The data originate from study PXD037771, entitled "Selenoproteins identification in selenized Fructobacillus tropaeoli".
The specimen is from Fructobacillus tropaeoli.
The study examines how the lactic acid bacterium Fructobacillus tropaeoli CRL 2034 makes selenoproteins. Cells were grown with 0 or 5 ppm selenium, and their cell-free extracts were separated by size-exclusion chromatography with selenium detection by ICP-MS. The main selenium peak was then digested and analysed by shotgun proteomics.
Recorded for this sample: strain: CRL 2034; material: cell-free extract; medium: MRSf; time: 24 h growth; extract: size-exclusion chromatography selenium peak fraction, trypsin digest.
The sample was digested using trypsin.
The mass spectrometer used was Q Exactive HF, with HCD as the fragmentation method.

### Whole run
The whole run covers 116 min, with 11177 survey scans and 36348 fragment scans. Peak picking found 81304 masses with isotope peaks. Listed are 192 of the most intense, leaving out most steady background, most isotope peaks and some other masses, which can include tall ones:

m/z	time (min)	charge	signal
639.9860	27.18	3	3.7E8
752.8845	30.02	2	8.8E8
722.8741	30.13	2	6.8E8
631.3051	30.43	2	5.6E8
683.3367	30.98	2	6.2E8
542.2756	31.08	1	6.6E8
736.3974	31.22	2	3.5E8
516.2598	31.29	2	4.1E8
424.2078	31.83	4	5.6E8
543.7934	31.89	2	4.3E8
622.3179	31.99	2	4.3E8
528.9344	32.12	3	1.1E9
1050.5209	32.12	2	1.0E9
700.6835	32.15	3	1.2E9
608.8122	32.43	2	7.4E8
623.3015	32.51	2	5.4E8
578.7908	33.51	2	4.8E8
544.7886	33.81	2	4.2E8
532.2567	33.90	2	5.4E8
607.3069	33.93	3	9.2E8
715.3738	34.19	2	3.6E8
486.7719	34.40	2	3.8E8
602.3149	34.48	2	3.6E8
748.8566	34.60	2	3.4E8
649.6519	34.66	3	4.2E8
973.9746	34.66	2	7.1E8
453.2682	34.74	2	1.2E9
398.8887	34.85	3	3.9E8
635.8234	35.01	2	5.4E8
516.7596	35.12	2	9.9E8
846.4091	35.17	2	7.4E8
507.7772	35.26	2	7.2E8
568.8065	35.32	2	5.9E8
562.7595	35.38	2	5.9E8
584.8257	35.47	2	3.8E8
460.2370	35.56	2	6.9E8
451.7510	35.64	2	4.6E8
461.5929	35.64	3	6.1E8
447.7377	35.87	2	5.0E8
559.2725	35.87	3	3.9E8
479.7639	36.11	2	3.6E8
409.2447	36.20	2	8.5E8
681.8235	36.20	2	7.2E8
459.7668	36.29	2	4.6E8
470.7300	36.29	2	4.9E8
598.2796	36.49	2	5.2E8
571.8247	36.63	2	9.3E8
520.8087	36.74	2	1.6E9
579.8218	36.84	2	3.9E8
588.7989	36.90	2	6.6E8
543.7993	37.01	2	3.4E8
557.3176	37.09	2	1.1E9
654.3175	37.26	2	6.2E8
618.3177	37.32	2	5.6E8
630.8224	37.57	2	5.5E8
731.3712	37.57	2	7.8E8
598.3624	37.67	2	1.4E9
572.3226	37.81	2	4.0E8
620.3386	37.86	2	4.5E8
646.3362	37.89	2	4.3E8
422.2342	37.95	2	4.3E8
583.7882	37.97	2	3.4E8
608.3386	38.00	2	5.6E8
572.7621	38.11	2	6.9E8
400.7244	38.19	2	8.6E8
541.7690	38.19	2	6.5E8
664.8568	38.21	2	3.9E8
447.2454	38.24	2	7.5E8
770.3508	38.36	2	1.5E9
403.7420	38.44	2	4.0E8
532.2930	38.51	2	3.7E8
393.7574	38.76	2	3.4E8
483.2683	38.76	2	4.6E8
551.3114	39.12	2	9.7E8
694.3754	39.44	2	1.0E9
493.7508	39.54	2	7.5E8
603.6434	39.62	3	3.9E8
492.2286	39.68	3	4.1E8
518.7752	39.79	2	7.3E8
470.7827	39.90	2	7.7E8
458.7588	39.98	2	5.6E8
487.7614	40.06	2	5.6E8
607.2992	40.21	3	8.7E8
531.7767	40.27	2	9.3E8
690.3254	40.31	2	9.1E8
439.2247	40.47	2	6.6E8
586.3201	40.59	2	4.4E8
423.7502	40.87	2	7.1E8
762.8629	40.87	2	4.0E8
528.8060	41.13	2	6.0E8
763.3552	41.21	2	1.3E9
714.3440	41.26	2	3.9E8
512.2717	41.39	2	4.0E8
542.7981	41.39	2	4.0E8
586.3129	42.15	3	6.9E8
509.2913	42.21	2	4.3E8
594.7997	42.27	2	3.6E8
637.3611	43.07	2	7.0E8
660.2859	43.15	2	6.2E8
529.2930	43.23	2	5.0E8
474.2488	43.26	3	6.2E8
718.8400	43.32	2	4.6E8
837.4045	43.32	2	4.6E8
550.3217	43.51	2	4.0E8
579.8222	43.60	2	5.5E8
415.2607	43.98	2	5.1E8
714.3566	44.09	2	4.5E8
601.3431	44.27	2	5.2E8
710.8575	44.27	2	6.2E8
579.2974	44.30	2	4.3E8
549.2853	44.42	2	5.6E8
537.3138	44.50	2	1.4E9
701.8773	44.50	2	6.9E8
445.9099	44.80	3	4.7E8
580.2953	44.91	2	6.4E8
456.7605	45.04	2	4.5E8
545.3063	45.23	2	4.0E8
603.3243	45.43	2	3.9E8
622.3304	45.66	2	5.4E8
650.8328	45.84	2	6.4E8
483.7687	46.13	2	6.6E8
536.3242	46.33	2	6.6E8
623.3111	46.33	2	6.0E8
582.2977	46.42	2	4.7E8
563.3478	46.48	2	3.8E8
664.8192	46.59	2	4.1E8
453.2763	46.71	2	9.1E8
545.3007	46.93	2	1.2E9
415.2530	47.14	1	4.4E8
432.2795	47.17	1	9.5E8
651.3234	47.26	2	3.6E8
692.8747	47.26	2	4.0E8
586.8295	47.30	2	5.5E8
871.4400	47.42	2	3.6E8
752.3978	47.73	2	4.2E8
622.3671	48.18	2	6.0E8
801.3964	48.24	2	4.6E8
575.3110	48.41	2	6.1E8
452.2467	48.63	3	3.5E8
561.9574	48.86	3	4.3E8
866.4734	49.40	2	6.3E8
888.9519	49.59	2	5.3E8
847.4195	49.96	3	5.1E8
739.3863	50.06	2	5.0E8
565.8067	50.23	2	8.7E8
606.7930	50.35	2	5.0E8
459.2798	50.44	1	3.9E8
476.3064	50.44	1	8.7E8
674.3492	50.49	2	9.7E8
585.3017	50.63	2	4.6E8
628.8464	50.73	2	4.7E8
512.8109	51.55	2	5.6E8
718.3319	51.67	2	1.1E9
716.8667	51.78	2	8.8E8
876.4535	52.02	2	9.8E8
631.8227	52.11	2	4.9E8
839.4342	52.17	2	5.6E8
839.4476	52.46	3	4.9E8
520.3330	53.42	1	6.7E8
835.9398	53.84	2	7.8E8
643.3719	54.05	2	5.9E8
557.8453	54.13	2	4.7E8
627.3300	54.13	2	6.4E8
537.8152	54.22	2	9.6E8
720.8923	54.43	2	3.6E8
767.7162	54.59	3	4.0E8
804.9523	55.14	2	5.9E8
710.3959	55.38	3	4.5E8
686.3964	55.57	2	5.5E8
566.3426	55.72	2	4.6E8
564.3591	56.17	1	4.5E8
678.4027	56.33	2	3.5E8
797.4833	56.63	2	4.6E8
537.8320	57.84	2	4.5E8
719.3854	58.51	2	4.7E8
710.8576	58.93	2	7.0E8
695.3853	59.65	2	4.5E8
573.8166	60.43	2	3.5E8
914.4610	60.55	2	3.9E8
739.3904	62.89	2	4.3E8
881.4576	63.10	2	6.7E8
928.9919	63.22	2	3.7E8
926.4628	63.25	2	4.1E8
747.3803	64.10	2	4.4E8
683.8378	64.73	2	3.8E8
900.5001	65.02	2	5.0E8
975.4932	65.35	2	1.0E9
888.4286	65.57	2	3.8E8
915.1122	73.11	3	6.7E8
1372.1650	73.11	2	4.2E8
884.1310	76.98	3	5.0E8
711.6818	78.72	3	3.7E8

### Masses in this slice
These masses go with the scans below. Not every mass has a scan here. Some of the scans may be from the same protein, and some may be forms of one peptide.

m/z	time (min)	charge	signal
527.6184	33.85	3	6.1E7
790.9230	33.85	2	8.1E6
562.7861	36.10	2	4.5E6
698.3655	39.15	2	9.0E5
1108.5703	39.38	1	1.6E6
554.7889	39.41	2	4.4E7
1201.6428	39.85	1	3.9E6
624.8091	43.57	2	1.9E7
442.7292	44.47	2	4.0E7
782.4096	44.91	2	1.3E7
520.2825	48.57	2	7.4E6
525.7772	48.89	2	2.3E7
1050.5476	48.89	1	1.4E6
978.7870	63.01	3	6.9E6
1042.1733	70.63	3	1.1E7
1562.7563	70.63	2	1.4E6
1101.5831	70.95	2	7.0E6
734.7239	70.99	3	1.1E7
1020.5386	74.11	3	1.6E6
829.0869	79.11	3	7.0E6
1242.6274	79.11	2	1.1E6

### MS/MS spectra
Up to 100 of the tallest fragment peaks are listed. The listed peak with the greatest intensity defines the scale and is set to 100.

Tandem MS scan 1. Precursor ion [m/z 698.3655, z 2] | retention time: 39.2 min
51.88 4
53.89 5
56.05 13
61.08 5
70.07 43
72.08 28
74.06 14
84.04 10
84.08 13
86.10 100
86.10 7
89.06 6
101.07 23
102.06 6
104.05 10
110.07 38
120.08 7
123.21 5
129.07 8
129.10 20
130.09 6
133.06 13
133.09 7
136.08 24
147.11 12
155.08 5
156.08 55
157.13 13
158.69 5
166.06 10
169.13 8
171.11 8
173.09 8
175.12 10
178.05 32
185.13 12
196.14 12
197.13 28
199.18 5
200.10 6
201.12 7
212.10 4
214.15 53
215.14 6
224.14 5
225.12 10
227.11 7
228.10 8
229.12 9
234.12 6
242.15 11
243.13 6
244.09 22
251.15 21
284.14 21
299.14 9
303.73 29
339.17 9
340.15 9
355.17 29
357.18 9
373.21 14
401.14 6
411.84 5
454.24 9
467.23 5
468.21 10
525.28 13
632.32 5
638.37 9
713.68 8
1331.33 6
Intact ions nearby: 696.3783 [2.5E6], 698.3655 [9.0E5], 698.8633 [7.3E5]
Best candidate: QIDQATTIAVAGAH (0.99)
Source protein: UDP-N-acetylmuramate--L-alanine ligase (murC, A0ABN9YP13)
Fragment matches: 86.10 [imm(L/I)], 156.08 [y1+], 214.15 [a2+], 110.07 [imm(H)], 355.17 [y4+], 72.08 [imm(V)], 197.13 [int TI-H2O], 101.07 [a1+], 244.09 [int DQ], 284.14 [y3+], 74.06 [imm(T)], 525.28 [y6+], 157.13 [int IA-CO], 185.13 [int IA], 242.15 [b2+], 468.21 [b4-NH3+], 84.04 [imm(Q-NH3)], 225.12 [b2-NH3+], 229.12 [int ID], 340.15 [b3-NH3+], 339.17 [b3-H2O+], 357.18 [b3+], 638.37 [y7+], 454.24 [y5+], 129.07 [int AG], 173.09 [int AT], 171.11 [int AV], 227.11 [y2+], 201.12 [int ID-CO], 200.10 [int QA], 215.14 [int TI], 467.23 [b4-H2O+], 155.08 [int AT-H2O], 224.14 [b2-H2O+]

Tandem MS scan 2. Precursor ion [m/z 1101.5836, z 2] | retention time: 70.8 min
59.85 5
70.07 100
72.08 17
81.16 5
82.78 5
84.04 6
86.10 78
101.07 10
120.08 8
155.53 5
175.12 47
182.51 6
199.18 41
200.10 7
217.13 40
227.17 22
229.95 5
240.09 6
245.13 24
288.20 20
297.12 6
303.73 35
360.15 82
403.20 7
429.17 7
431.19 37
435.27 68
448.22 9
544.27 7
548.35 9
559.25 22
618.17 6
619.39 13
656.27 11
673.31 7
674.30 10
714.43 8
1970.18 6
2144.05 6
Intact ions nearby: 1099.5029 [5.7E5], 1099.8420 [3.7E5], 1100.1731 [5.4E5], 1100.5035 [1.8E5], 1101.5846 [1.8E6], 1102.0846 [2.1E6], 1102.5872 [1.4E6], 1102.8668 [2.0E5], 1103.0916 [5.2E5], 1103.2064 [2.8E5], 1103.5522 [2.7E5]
Best candidate: ILPFDAQNVLDNQDAIFIR (0.90)
Source protein: UDP-N-acetylmuramate--L-alanine ligase (murC, A0ABN9YP13)
Fragment matches: 70.07 [imm(P)], 360.15 [int PFD], 86.10 [imm(L/I)], 435.27 [y3+], 175.12 [y1+], 199.18 [a2+], 217.13 [int PF-CO], 431.19 [int PFDA], 245.13 [int PF], 227.17 [b2+], 559.25 [int PFDAQ], 288.20 [y2+], 72.08 [imm(V)], 619.39 [y5+], 101.07 [imm(Q)], 548.35 [y4+], 120.08 [imm(F)], 429.17 [int DAQN], 200.10 [int AQ], 84.04 [imm(Q-NH3)]

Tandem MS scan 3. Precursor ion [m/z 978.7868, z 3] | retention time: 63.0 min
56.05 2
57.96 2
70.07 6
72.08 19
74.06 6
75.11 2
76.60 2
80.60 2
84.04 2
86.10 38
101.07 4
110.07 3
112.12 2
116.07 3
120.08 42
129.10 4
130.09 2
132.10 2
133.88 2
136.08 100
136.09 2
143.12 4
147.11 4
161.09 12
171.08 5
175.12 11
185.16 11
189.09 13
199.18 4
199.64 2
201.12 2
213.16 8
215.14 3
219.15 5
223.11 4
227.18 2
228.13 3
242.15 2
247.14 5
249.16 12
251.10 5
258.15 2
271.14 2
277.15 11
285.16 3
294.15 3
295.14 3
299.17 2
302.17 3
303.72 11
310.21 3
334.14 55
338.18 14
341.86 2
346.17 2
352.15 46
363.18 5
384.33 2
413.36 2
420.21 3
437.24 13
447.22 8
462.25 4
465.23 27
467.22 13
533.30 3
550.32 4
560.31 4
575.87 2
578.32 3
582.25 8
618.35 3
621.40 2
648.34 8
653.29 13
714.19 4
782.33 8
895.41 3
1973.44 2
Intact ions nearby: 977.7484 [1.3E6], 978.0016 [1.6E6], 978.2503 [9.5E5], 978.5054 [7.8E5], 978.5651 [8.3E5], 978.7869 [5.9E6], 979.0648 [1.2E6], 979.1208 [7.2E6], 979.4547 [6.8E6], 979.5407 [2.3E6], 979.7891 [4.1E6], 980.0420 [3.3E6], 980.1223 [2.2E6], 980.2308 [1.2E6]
Best candidate: TSYLIGDGTGHGVADSDFFVLEADEYR (0.90)
Source protein: UDP-N-acetylmuramate--L-alanine ligase (murC, A0ABN9YP13)
Fragment matches: 136.08 [imm(Y)], 334.14 [b3-H2O+], 352.15 [b3+], 120.08 [imm(F)], 86.10 [imm(L/I)], 465.23 [b4+], 72.08 [imm(V)], 338.18 [y2+], 653.29 [y5+], 467.22 [y3+], 437.24 [a4+], 189.09 [b2+], 161.09 [a2+], 249.16 [int YL-CO], 277.15 [int YL], 185.16 [int VL-CO], 175.12 [y1+], 213.16 [int VL], 582.25 [y4+], 782.33 [y6+], 447.22 [b4-H2O+], 74.06 [a1+], 247.14 [int FV], 171.08 [b2-H2O+], 219.15 [int FV-CO], 251.10 [int SY], 223.11 [int SY-CO], 550.32 [a5+], 560.31 [b5-H2O+], 199.18 [int LI-CO], 110.07 [imm(H)], 895.41 [y7+], 228.13 [int GVA], 578.32 [b5+], 295.14 [int FF], 227.18 [int LI], 84.04 [imm(E-H2O)]

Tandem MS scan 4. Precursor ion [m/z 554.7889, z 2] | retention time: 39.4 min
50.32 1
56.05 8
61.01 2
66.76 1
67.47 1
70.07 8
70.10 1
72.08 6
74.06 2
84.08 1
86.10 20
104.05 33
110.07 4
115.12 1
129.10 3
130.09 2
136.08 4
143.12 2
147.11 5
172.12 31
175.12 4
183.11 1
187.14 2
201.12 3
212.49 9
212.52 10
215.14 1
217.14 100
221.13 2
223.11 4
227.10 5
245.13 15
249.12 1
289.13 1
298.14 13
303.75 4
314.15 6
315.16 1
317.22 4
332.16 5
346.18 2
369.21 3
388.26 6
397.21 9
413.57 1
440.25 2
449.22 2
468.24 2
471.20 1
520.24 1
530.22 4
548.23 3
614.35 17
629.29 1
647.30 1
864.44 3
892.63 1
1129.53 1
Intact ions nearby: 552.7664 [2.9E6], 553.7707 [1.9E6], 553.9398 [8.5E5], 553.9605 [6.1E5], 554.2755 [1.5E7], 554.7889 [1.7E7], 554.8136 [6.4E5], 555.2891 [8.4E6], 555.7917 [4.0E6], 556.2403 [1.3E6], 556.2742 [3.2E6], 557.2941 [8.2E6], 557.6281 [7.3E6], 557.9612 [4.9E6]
Best candidate: MISYPEAVAK (0.99)
Source protein: UDP-N-acetylmuramate--L-alanine ligase (murC, A0ABN9YP13)
Fragment matches: 217.14 [a2+], 104.05 [imm(M)], 86.10 [imm(L/I)], 614.35 [y6+], 245.13 [b2+], 298.14 [int PEA], 397.21 [int PEAV], 70.07 [imm(P)], 388.26 [y4+], 72.08 [imm(V)], 314.15 [b3-H2O+], 227.10 [int PE], 147.11 [y1+], 332.16 [b3+], 136.08 [imm(Y)], 317.22 [y3+], 864.44 [y8+], 201.12 [y2-NH3+], 129.10 [y1-H2O+], 130.09 [y1-NH3+], 468.24 [int PEAVA], 84.08 [imm(K-NH3)]

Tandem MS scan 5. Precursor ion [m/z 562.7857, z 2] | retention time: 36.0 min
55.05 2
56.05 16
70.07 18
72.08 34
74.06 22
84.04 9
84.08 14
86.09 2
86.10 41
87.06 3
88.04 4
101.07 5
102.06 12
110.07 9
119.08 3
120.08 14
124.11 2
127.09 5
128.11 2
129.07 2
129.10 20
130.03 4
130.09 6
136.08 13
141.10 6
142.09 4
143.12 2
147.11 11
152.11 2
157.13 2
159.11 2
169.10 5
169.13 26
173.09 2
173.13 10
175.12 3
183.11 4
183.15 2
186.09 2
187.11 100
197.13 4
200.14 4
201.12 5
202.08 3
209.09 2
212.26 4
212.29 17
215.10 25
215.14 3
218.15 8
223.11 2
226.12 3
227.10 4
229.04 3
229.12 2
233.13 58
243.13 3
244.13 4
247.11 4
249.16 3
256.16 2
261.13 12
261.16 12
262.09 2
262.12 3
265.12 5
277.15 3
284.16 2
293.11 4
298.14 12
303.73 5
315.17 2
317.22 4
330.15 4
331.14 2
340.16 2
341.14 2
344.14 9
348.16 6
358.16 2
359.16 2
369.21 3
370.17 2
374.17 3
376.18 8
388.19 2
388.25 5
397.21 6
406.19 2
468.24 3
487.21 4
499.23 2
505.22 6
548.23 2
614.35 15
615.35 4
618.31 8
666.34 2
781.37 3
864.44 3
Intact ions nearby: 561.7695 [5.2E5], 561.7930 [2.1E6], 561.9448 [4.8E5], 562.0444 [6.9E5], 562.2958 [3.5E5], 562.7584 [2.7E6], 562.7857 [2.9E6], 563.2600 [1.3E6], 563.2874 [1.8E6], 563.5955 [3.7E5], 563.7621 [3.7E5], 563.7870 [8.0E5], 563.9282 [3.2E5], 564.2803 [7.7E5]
Against scan 4, this peptide measures about 15.99 Da heavier. The peaks in common include scan 4's y1+, y3+, y4+, y6+ and y8+. Shifted by that mass: that scan's b2+ to 261.13, b3+ to 348.16.
Best candidate: M[+15.9949]ISYPEAVAK (0.99)
Source protein: UDP-N-acetylmuramate--L-alanine ligase (murC, A0ABN9YP13)
Fragment matches: 233.13 [a2+], 86.10 [imm(L/I)], 72.08 [imm(V)], 129.10 [y1-H2O+], 70.07 [imm(P)], 614.35 [y6+], 84.08 [imm(K-NH3)], 136.08 [imm(Y)], 102.06 [imm(E)], 298.14 [int PEA], 261.13 [b2+], 147.11 [y1+], 84.04 [imm(E-H2O)], 218.15 [y2+], 397.21 [int PEAV], 348.16 [b3+], 130.09 [y1-NH3+], 201.12 [y2-NH3+], 388.25 [y4+], 197.13 [b2-CH4SO+], 317.22 [y3+], 330.15 [b3-H2O+], 200.14 [y2-H2O+], 864.44 [y8+], 468.24 [int PEAVA], 284.16 [b3-CH4SO+]
Likely also present: DVEYLEDNK, charge 2, m/z 562.76; its peaks: 215.10 [b2+], 261.16 [y2+], 344.14 [b3+], 376.18 [y3+], 505.22 [y4+], 618.31 [y5+], 781.37 [y6+]

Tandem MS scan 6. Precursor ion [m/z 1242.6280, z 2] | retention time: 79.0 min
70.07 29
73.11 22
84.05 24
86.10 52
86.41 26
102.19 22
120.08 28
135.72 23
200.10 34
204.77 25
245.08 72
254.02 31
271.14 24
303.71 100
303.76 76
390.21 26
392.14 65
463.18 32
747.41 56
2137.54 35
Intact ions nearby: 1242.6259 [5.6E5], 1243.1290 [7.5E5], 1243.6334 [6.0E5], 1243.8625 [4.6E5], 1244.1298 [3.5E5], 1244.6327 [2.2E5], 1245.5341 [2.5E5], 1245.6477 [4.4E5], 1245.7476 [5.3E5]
Best candidate: DEFAQALQAADTVYLTPIFGSAR (0.60)
Source protein: UDP-N-acetylmuramate--L-alanine ligase (murC, A0ABN9YP13), if the peptide is right
Fragment matches: 245.08 [b2+], 392.14 [b3+], 747.41 [y7+], 86.10 [imm(L/I)], 200.10 [int AQ], 463.18 [b4+], 70.07 [imm(P)], 120.08 [imm(F)], 390.21 [y4+], 271.14 [int AQA], 84.05 [imm(E-H2O)]

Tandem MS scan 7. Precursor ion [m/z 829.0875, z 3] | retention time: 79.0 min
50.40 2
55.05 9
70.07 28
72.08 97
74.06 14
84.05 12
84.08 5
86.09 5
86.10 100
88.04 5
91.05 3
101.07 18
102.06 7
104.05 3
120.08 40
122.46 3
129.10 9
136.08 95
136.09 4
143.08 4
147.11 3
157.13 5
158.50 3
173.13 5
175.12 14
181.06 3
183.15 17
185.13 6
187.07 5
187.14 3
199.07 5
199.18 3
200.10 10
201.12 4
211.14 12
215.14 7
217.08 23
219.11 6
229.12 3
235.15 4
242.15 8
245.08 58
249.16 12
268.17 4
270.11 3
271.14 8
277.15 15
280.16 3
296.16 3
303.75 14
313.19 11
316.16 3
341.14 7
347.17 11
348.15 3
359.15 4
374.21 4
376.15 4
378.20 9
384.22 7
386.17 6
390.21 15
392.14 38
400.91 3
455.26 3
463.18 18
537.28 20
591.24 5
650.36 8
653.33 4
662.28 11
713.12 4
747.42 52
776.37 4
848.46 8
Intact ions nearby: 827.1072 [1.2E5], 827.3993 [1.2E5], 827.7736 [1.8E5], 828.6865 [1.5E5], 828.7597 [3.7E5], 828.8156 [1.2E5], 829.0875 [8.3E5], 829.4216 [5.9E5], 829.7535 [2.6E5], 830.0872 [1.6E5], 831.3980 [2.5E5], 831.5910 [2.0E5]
Best candidate: DEFAQALQAADTVYLTPIFGSAR at M+1 (0.99)
Source protein: UDP-N-acetylmuramate--L-alanine ligase (murC, A0ABN9YP13)
Fragment matches: 86.10 [imm(L/I)], 72.08 [imm(V)], 136.08 [imm(Y)], 245.08 [b2+], 747.42 [y7+], 120.08 [imm(F)], 392.14 [b3+], 70.07 [imm(P)], 217.08 [a2+], 537.28 [y5+], 463.18 [b4+], 101.07 [imm(Q)], 183.15 [int PI-CO], 277.15 [int YL], 390.21 [y4+], 74.06 [imm(T)], 175.12 [y1+], 84.05 [imm(E-H2O)], 249.16 [int YL-CO], 211.14 [int PI], 662.28 [b6+], 313.19 [int QAL], 347.17 [int FAQ], 200.10 [int AQ], 378.20 [int YLT], 271.14 [int AQA], 242.15 [int LQ], 650.36 [y6+], 848.46 [y8+], 215.14 [int LT], 102.06 [imm(E)], 384.22 [int AQAL], 185.13 [int AL], 219.11 [int FA], 386.17 [int QAAD], 173.13 [int TV-CO], 591.24 [b5+], 187.07 [int AD], 88.04 [a1+], 157.13 [int AL-CO], 201.12 [int TV], 143.08 [int AA], 359.15 [int AADT], 374.21 [y7++], 187.14 [int LT-CO], 348.15 [int EFA]

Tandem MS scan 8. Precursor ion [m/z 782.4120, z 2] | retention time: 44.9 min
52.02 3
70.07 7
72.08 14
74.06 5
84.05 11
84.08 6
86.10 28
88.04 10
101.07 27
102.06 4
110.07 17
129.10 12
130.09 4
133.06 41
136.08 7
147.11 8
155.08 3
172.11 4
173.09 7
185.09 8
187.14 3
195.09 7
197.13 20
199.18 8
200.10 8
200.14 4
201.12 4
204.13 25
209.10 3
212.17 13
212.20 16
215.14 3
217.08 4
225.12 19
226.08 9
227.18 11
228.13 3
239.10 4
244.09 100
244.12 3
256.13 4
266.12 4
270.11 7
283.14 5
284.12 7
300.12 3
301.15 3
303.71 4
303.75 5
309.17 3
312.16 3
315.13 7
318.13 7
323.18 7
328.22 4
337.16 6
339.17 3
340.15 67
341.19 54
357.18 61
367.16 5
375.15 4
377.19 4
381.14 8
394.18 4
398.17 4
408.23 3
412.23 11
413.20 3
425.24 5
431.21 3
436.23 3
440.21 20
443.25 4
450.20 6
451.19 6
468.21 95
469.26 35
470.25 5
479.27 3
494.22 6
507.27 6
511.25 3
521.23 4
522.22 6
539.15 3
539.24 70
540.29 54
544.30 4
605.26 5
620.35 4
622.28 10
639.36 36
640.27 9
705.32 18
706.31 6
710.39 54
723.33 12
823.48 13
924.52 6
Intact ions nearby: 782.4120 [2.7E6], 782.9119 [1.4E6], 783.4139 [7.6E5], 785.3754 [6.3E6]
Best candidate: [-17.0265]-QIDQATTIAVAGAHGK (0.99)
Source protein: UDP-N-acetylmuramate--L-alanine ligase (murC, A0ABN9YP13)
Fragment matches: 244.09 [int DQ], 468.21 [b4+], 539.24 [b5+], 340.15 [b3+], 357.18 [int IDQ], 710.39 [y8+], 540.29 [y6+], 341.19 [y3+], 639.36 [y7+], 86.10 [imm(L/I)], 101.07 [imm(Q)], 204.13 [y2+], 440.21 [a4+], 197.13 [a2+], 225.12 [b2+], 110.07 [imm(H)], 72.08 [imm(V)], 823.48 [y9+], 723.33 [b7-H2O+], 129.10 [y1-H2O+], 84.05 [a1+], 412.23 [y4+], 88.04 [imm(D)], 200.10 [int QA], 147.11 [y1+], 323.18 [y3-H2O+], 173.09 [int AT], 195.09 [int HG], 315.13 [int DQA], 337.16 [int AGAH], 522.22 [b5-NH3+], 84.08 [imm(K-NH3)], 451.19 [b4-NH3+], 450.20 [b4-H2O+], 924.52 [y10+], 74.06 [imm(T)], 283.14 [int QAT-H2O], 130.09 [y1-NH3+], 266.12 [int GAH], 172.11 [int QA-CO], 215.14 [int TI], 228.13 [int VAG], 301.15 [int QAT], 209.10 [int AH], 187.14 [int TI-CO], 155.08 [int AT-H2O], 312.16 [a3+]

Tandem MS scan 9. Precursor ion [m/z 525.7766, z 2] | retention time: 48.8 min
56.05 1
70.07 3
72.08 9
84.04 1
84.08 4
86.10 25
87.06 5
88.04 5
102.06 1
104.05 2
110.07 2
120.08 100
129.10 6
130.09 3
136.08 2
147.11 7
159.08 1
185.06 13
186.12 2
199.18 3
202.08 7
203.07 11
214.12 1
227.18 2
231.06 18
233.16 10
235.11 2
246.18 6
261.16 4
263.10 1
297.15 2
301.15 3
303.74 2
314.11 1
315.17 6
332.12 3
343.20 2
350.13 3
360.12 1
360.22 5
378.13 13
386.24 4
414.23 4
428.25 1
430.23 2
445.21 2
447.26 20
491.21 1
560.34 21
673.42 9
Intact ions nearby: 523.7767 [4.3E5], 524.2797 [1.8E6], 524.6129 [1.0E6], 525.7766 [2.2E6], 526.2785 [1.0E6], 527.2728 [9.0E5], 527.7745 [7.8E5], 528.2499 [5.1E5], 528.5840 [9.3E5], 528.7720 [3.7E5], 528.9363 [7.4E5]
Best candidate: DDFLISNVK (0.99)
Source protein: UDP-N-acetylmuramate--L-alanine ligase (murC, A0ABN9YP13)
Fragment matches: 120.08 [imm(F)], 86.10 [imm(L/I)], 560.34 [y5+], 447.26 [y4+], 231.06 [b2+], 378.13 [b3+], 203.07 [a2+], 233.16 [int FL-CO], 673.42 [y6+], 72.08 [imm(V)], 147.11 [y1+], 202.08 [int SN], 246.18 [y2+], 129.10 [y1-H2O+], 315.17 [int ISN], 87.06 [imm(N)], 360.22 [y3+], 88.04 [a1+], 261.16 [int FL], 414.23 [int ISNV], 84.08 [imm(K-NH3)], 199.18 [int LI-CO], 301.15 [int SNV], 130.09 [y1-NH3+], 350.13 [a3+], 186.12 [int NV-CO], 235.11 [int DF-CO], 430.23 [y4-NH3+], 227.18 [int LI], 297.15 [int ISN-H2O], 343.20 [y3-NH3+], 491.21 [b4+], 214.12 [int NV], 360.12 [b3-H2O+], 428.25 [int LISN], 263.10 [int DF]

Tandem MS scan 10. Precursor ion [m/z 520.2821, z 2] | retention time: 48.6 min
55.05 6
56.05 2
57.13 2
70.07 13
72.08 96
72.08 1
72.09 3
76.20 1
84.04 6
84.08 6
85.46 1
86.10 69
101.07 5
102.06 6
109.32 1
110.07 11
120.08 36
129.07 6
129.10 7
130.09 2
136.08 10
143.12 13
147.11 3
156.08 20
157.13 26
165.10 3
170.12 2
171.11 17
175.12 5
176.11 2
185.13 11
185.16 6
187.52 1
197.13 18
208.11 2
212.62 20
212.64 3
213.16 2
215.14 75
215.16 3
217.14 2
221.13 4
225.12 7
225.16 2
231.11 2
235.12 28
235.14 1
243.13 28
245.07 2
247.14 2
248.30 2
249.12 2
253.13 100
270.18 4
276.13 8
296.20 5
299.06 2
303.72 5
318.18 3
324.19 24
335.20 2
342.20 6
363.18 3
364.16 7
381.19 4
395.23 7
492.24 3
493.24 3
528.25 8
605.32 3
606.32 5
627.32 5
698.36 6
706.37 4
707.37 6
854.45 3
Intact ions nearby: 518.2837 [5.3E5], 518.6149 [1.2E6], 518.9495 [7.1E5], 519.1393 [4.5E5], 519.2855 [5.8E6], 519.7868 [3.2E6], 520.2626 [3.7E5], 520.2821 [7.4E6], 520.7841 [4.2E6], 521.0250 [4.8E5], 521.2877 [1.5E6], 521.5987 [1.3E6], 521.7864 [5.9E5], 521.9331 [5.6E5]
Best candidate: EIVAVFQPH (0.99)
Source protein: UDP-N-acetylmuramate--L-alanine ligase (murC, A0ABN9YP13)
Fragment matches: 253.13 [y2+], 72.08 [imm(V)], 215.14 [a2+], 86.10 [imm(L/I)], 120.08 [imm(F)], 235.12 [y2-H2O+], 243.13 [b2+], 324.19 [b3-H2O+], 156.08 [y1+], 171.11 [int VA], 143.12 [int VA-CO], 70.07 [imm(P)], 110.07 [imm(H)], 528.25 [y4+], 276.13 [int FQ], 364.16 [y3-NH3+], 395.23 [b4-H2O+], 225.12 [b2-H2O+], 342.20 [b3+], 84.04 [imm(E-H2O)], 185.16 [int IV-CO], 102.06 [a1+], 698.36 [y6+], 627.32 [y5+], 101.07 [imm(Q)], 381.19 [y3+], 270.18 [int VAV], 363.18 [y3-H2O+], 318.18 [int AVF], 213.16 [int IV], 247.14 [int VF]

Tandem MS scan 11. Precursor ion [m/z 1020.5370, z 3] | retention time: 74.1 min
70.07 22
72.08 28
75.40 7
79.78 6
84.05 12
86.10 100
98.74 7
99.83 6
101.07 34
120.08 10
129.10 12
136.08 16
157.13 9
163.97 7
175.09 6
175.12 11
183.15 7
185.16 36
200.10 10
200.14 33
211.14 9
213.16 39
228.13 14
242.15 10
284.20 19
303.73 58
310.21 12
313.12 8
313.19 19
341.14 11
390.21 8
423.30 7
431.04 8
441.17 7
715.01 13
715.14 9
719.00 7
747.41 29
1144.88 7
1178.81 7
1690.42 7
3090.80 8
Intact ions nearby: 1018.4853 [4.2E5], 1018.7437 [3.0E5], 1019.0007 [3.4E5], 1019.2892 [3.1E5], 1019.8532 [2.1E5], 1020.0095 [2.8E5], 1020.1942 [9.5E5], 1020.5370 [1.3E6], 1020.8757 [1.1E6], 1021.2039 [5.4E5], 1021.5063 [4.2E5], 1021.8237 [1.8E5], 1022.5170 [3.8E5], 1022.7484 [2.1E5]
Best candidate: VIAYKDEFAQALQAADTVYLTPIFGSAR at M+1 (0.60)
Source protein: UDP-N-acetylmuramate--L-alanine ligase (murC, A0ABN9YP13), if the peptide is right
Fragment matches: 86.10 [imm(L/I)], 213.16 [b2+], 185.16 [a2+], 101.07 [imm(Q)], 747.41 [y7+], 72.08 [imm(V)], 70.07 [imm(P)], 313.19 [int QAL], 284.20 [b3+], 136.08 [imm(Y)], 84.05 [imm(E-H2O)], 175.12 [y1+], 120.08 [imm(F)], 242.15 [int LQ], 200.10 [int AQ], 211.14 [int PI], 390.21 [y4+], 183.15 [int PI-CO]

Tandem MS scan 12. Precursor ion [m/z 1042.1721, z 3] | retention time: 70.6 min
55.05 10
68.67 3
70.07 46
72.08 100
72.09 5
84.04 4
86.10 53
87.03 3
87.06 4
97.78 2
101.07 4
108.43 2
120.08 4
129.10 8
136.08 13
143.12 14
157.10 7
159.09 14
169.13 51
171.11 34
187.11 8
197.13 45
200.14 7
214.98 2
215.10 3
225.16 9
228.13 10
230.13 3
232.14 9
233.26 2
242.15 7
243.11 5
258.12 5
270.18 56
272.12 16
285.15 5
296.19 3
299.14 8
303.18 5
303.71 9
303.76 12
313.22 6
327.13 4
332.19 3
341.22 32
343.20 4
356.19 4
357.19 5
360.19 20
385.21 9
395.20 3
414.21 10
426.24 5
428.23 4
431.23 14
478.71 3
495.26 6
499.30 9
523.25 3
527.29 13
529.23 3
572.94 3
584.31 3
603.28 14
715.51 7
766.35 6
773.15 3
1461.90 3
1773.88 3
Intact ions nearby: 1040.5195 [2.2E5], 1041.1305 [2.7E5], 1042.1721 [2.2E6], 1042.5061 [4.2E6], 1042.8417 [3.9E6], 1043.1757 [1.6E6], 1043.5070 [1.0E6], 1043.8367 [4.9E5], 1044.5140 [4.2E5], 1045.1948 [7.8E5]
Best candidate: GIVAWGDDPSLQNLGVDVPVYYYGDQAGR (0.90)
Source protein: UDP-N-acetylmuramate--L-alanine ligase (murC, A0ABN9YP13)
Fragment matches: 72.08 [imm(V)], 270.18 [b3+], 86.10 [imm(L/I)], 169.13 [int VP-CO], 70.07 [imm(P)], 197.13 [int VP], 171.11 [b2+], 341.22 [b4+], 360.19 [int PVY], 272.12 [int GVD], 143.12 [a2+], 159.09 [imm(W)], 431.23 [y4+], 603.28 [y6+], 136.08 [imm(Y)], 527.29 [b5+], 228.13 [int NL], 414.21 [y4-NH3+], 232.14 [y2+], 385.21 [int LGVD], 499.30 [a5+], 187.11 [int VD-CO], 129.10 [int GV-CO], 299.14 [int YY-CO], 157.10 [int GV], 200.14 [int NL-CO], 242.15 [int LQ], 313.22 [a4+], 766.35 [y7+], 303.18 [y3+], 243.11 [int QN], 258.12 [int AW], 285.15 [int NLG], 357.19 [int VAW], 426.24 [int PSLQ], 327.13 [int YY], 87.06 [imm(N)], 101.07 [imm(Q)], 356.19 [int LQN], 84.04 [imm(Q-NH3)], 215.10 [int VD], 584.31 [b6+], 529.23 [y5-NH3+], 296.19 [int VPV], 230.13 [int AW-CO]

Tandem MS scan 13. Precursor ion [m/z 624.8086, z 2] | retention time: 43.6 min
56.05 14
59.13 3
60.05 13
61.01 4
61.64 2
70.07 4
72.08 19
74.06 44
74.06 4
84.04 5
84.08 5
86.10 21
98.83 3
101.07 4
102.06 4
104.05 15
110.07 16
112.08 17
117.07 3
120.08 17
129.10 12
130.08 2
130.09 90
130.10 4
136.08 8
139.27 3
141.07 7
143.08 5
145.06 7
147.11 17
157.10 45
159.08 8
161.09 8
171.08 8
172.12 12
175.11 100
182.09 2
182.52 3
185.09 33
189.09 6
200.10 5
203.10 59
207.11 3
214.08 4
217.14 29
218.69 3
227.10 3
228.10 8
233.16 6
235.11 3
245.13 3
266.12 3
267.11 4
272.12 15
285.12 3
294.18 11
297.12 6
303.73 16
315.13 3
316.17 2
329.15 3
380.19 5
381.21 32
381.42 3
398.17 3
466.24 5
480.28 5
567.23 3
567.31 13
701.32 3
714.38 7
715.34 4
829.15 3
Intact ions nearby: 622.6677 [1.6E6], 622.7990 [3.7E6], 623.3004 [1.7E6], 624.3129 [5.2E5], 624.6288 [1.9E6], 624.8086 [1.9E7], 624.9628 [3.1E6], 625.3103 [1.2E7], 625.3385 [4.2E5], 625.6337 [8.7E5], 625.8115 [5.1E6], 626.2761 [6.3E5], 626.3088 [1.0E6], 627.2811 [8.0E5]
Best candidate: TTSGSTFSVSFK (0.99)
Source protein: UDP-N-acetylmuramate--L-alanine ligase (murC, A0ABN9YP13)
Fragment matches: 175.11 [a2+], 130.09 [y1-NH3+], 203.10 [b2+], 74.06 [a1+], 185.09 [b2-H2O+], 381.21 [y3+], 72.08 [imm(V)], 147.11 [y1+], 120.08 [imm(F)], 272.12 [b3-H2O+], 567.31 [y5+], 60.05 [imm(S)], 129.10 [y1-H2O+], 294.18 [y2+], 171.08 [int TS-H2O], 161.09 [int TS-CO], 714.38 [y6+], 145.06 [int SG], 189.09 [int TS], 480.28 [y4+], 84.08 [imm(K-NH3)], 207.11 [int FS-CO], 329.15 [b4-H2O+], 235.11 [int FS], 117.07 [int SG-CO]

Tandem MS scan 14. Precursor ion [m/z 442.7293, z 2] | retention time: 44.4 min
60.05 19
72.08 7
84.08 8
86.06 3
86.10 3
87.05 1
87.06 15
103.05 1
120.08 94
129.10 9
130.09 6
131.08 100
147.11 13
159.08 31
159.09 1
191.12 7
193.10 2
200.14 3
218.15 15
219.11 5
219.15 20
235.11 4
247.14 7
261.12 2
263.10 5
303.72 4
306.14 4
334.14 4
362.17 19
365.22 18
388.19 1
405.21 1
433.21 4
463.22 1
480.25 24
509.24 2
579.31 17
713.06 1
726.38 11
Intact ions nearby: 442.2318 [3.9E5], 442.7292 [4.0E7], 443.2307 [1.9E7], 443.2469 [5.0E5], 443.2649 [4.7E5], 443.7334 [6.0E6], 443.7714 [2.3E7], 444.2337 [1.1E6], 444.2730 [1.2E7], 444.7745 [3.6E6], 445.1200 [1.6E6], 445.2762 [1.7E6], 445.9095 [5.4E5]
Best candidate: SAFVDFAK (0.99)
Source protein: UDP-N-acetylmuramate--L-alanine ligase (murC, A0ABN9YP13)
Fragment matches: 131.08 [a2+], 120.08 [imm(F)], 159.08 [b2+], 480.25 [y4+], 219.15 [int FV-CO], 362.17 [int FVD], 60.05 [a1+], 365.22 [y3+], 579.31 [y5+], 218.15 [y2+], 147.11 [y1+], 726.38 [y6+], 129.10 [y1-H2O+], 84.08 [imm(K-NH3)], 72.08 [imm(V)], 247.14 [int FV], 191.12 [int AF-CO], 130.09 [y1-NH3+], 263.10 [int DF], 219.11 [int AF], 334.14 [int DFA], 306.14 [b3+], 433.21 [int AFVD], 235.11 [int DF-CO], 200.14 [y2-H2O+], 509.24 [int FVDF], 405.21 [b4+], 463.22 [y4-NH3+]

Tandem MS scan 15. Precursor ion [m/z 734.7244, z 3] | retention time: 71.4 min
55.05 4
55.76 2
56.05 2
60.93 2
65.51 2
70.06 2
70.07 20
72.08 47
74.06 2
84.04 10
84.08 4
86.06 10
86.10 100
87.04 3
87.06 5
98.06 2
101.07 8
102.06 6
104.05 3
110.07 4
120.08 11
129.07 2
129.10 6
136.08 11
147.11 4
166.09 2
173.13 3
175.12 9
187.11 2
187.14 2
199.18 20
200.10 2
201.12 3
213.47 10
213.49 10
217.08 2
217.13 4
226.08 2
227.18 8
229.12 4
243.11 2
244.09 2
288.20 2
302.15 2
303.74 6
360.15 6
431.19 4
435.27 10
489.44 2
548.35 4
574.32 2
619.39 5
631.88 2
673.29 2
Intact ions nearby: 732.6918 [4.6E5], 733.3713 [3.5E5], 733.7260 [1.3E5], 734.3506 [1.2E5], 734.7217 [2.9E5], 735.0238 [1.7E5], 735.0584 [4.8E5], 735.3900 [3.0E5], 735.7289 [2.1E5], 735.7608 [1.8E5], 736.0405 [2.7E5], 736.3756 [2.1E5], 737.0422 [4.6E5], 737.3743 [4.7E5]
Same neutral mass as scan 2, in a different charge state. Recurring here: that scan's b2+, y1+, y2+, y3+, y4+ and y5+.
Best candidate: ILPFDAQNVLDNQDAIFIR (0.90)
Source protein: UDP-N-acetylmuramate--L-alanine ligase (murC, A0ABN9YP13)
Fragment matches: 86.10 [imm(L/I)], 72.08 [imm(V)], 199.18 [a2+], 70.07 [imm(P)], 120.08 [imm(F)], 84.04 [imm(Q-NH3)], 435.27 [y3+], 175.12 [y1+], 101.07 [imm(Q)], 227.18 [b2+], 360.15 [int PFD], 87.06 [imm(N)], 619.39 [y5+], 229.12 [int LD], 431.19 [int PFDA], 548.35 [y4+], 201.12 [int LD-CO], 200.10 [int AQ], 288.20 [y2+], 673.29 [int PFDAQN], 243.11 [int QN], 244.09 [int QD]

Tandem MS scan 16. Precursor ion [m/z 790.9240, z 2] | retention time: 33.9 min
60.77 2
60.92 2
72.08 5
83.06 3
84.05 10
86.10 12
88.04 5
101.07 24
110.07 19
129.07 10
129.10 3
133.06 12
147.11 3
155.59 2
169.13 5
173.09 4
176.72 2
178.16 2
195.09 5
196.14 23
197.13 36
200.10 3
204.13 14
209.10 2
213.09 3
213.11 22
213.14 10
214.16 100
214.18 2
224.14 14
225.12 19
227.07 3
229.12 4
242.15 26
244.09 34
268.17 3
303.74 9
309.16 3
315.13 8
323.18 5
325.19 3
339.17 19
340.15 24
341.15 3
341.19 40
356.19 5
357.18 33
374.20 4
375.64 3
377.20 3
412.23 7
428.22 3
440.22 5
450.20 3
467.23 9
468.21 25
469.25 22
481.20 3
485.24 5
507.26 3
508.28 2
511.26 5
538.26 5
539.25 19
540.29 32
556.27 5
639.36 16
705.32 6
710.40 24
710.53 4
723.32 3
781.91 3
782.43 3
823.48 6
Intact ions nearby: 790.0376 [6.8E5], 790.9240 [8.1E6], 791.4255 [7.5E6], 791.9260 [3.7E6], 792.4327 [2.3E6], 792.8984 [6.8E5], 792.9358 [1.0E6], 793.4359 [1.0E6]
Relative to scan 8, this peptide measures about 17.02 Da heavier. The peaks in common include scan 8's y1+, y2+, y3+, y4+, y6+, y7+, y8+ and y9+. Moved by the same mass: scan 8's b2+ to 242.15, b3+ to 357.18, b4+ to 485.24, b5+ to 556.27.
Best candidate: QIDQATTIAVAGAHGK (0.99)
Source protein: UDP-N-acetylmuramate--L-alanine ligase (murC, A0ABN9YP13)
Fragment matches: 214.16 [a2+], 341.19 [y3+], 244.09 [int DQ], 357.18 [b3+], 540.29 [y6+], 242.15 [b2+], 468.21 [b4-NH3+], 710.40 [y8+], 101.07 [a1+], 340.15 [b3-NH3+], 469.25 [y5+], 110.07 [imm(H)], 339.17 [b3-H2O+], 225.12 [b2-NH3+], 539.25 [b5-NH3+], 639.36 [y7+], 204.13 [y2+], 224.14 [b2-H2O+], 86.10 [imm(L/I)], 129.07 [int AG], 84.05 [imm(Q-NH3)], 467.23 [b4-H2O+], 315.13 [int DQA], 412.23 [y4+], 823.48 [y9+], 538.26 [b5-H2O+], 485.24 [b4+], 72.08 [imm(V)], 88.04 [imm(D)], 556.27 [b5+], 323.18 [y3-H2O+], 195.09 [int HG], 173.09 [int AT], 129.10 [y1-H2O+], 200.10 [int QA], 428.22 [int IDQA], 147.11 [y1+], 209.10 [int AH]

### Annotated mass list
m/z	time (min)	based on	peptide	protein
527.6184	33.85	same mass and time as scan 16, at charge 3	QIDQATTIAVAGAHGK	murC
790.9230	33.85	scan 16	QIDQATTIAVAGAHGK	murC
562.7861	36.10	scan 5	M[+15.9949]ISYPEAVAK	murC
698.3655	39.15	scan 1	QIDQATTIAVAGAH	murC
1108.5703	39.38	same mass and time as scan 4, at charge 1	MISYPEAVAK	murC
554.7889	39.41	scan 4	MISYPEAVAK	murC
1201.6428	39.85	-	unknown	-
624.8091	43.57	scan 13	TTSGSTFSVSFK	murC
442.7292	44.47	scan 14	SAFVDFAK	murC
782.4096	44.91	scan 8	[-17.0265]-QIDQATTIAVAGAHGK	murC
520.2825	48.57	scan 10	EIVAVFQPH	murC
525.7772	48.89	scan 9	DDFLISNVK	murC
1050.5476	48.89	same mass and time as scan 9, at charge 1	DDFLISNVK	murC
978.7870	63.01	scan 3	TSYLIGDGTGHGVADSDFFVLEADEYR	murC
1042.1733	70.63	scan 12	GIVAWGDDPSLQNLGVDVPVYYYGDQAGR	murC
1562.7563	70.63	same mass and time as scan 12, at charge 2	GIVAWGDDPSLQNLGVDVPVYYYGDQAGR	murC
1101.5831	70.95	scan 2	ILPFDAQNVLDNQDAIFIR	murC
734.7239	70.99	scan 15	ILPFDAQNVLDNQDAIFIR	murC
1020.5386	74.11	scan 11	VIAYKDEFAQALQAADTVYLTPIFGSAR at M+1 (uncertain)	murC, if the peptide is right
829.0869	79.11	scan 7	DEFAQALQAADTVYLTPIFGSAR at M+1	murC
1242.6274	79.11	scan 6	DEFAQALQAADTVYLTPIFGSAR (uncertain)	murC, if the peptide is right

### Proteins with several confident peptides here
- Scans 1, 2, 3, 4, 5, 7, 8, 9, 10, 12, 13, 14, 15 and 16: 11 peptides of UDP-N-acetylmuramate--L-alanine ligase (murC, A0ABN9YP13). These scans cover residues 51-69, 90-115, 132-158, 190-197, 202-239, 241-252, 339-347 and 357-379 of its 444 residues. Scans 6 and 11 may belong here too.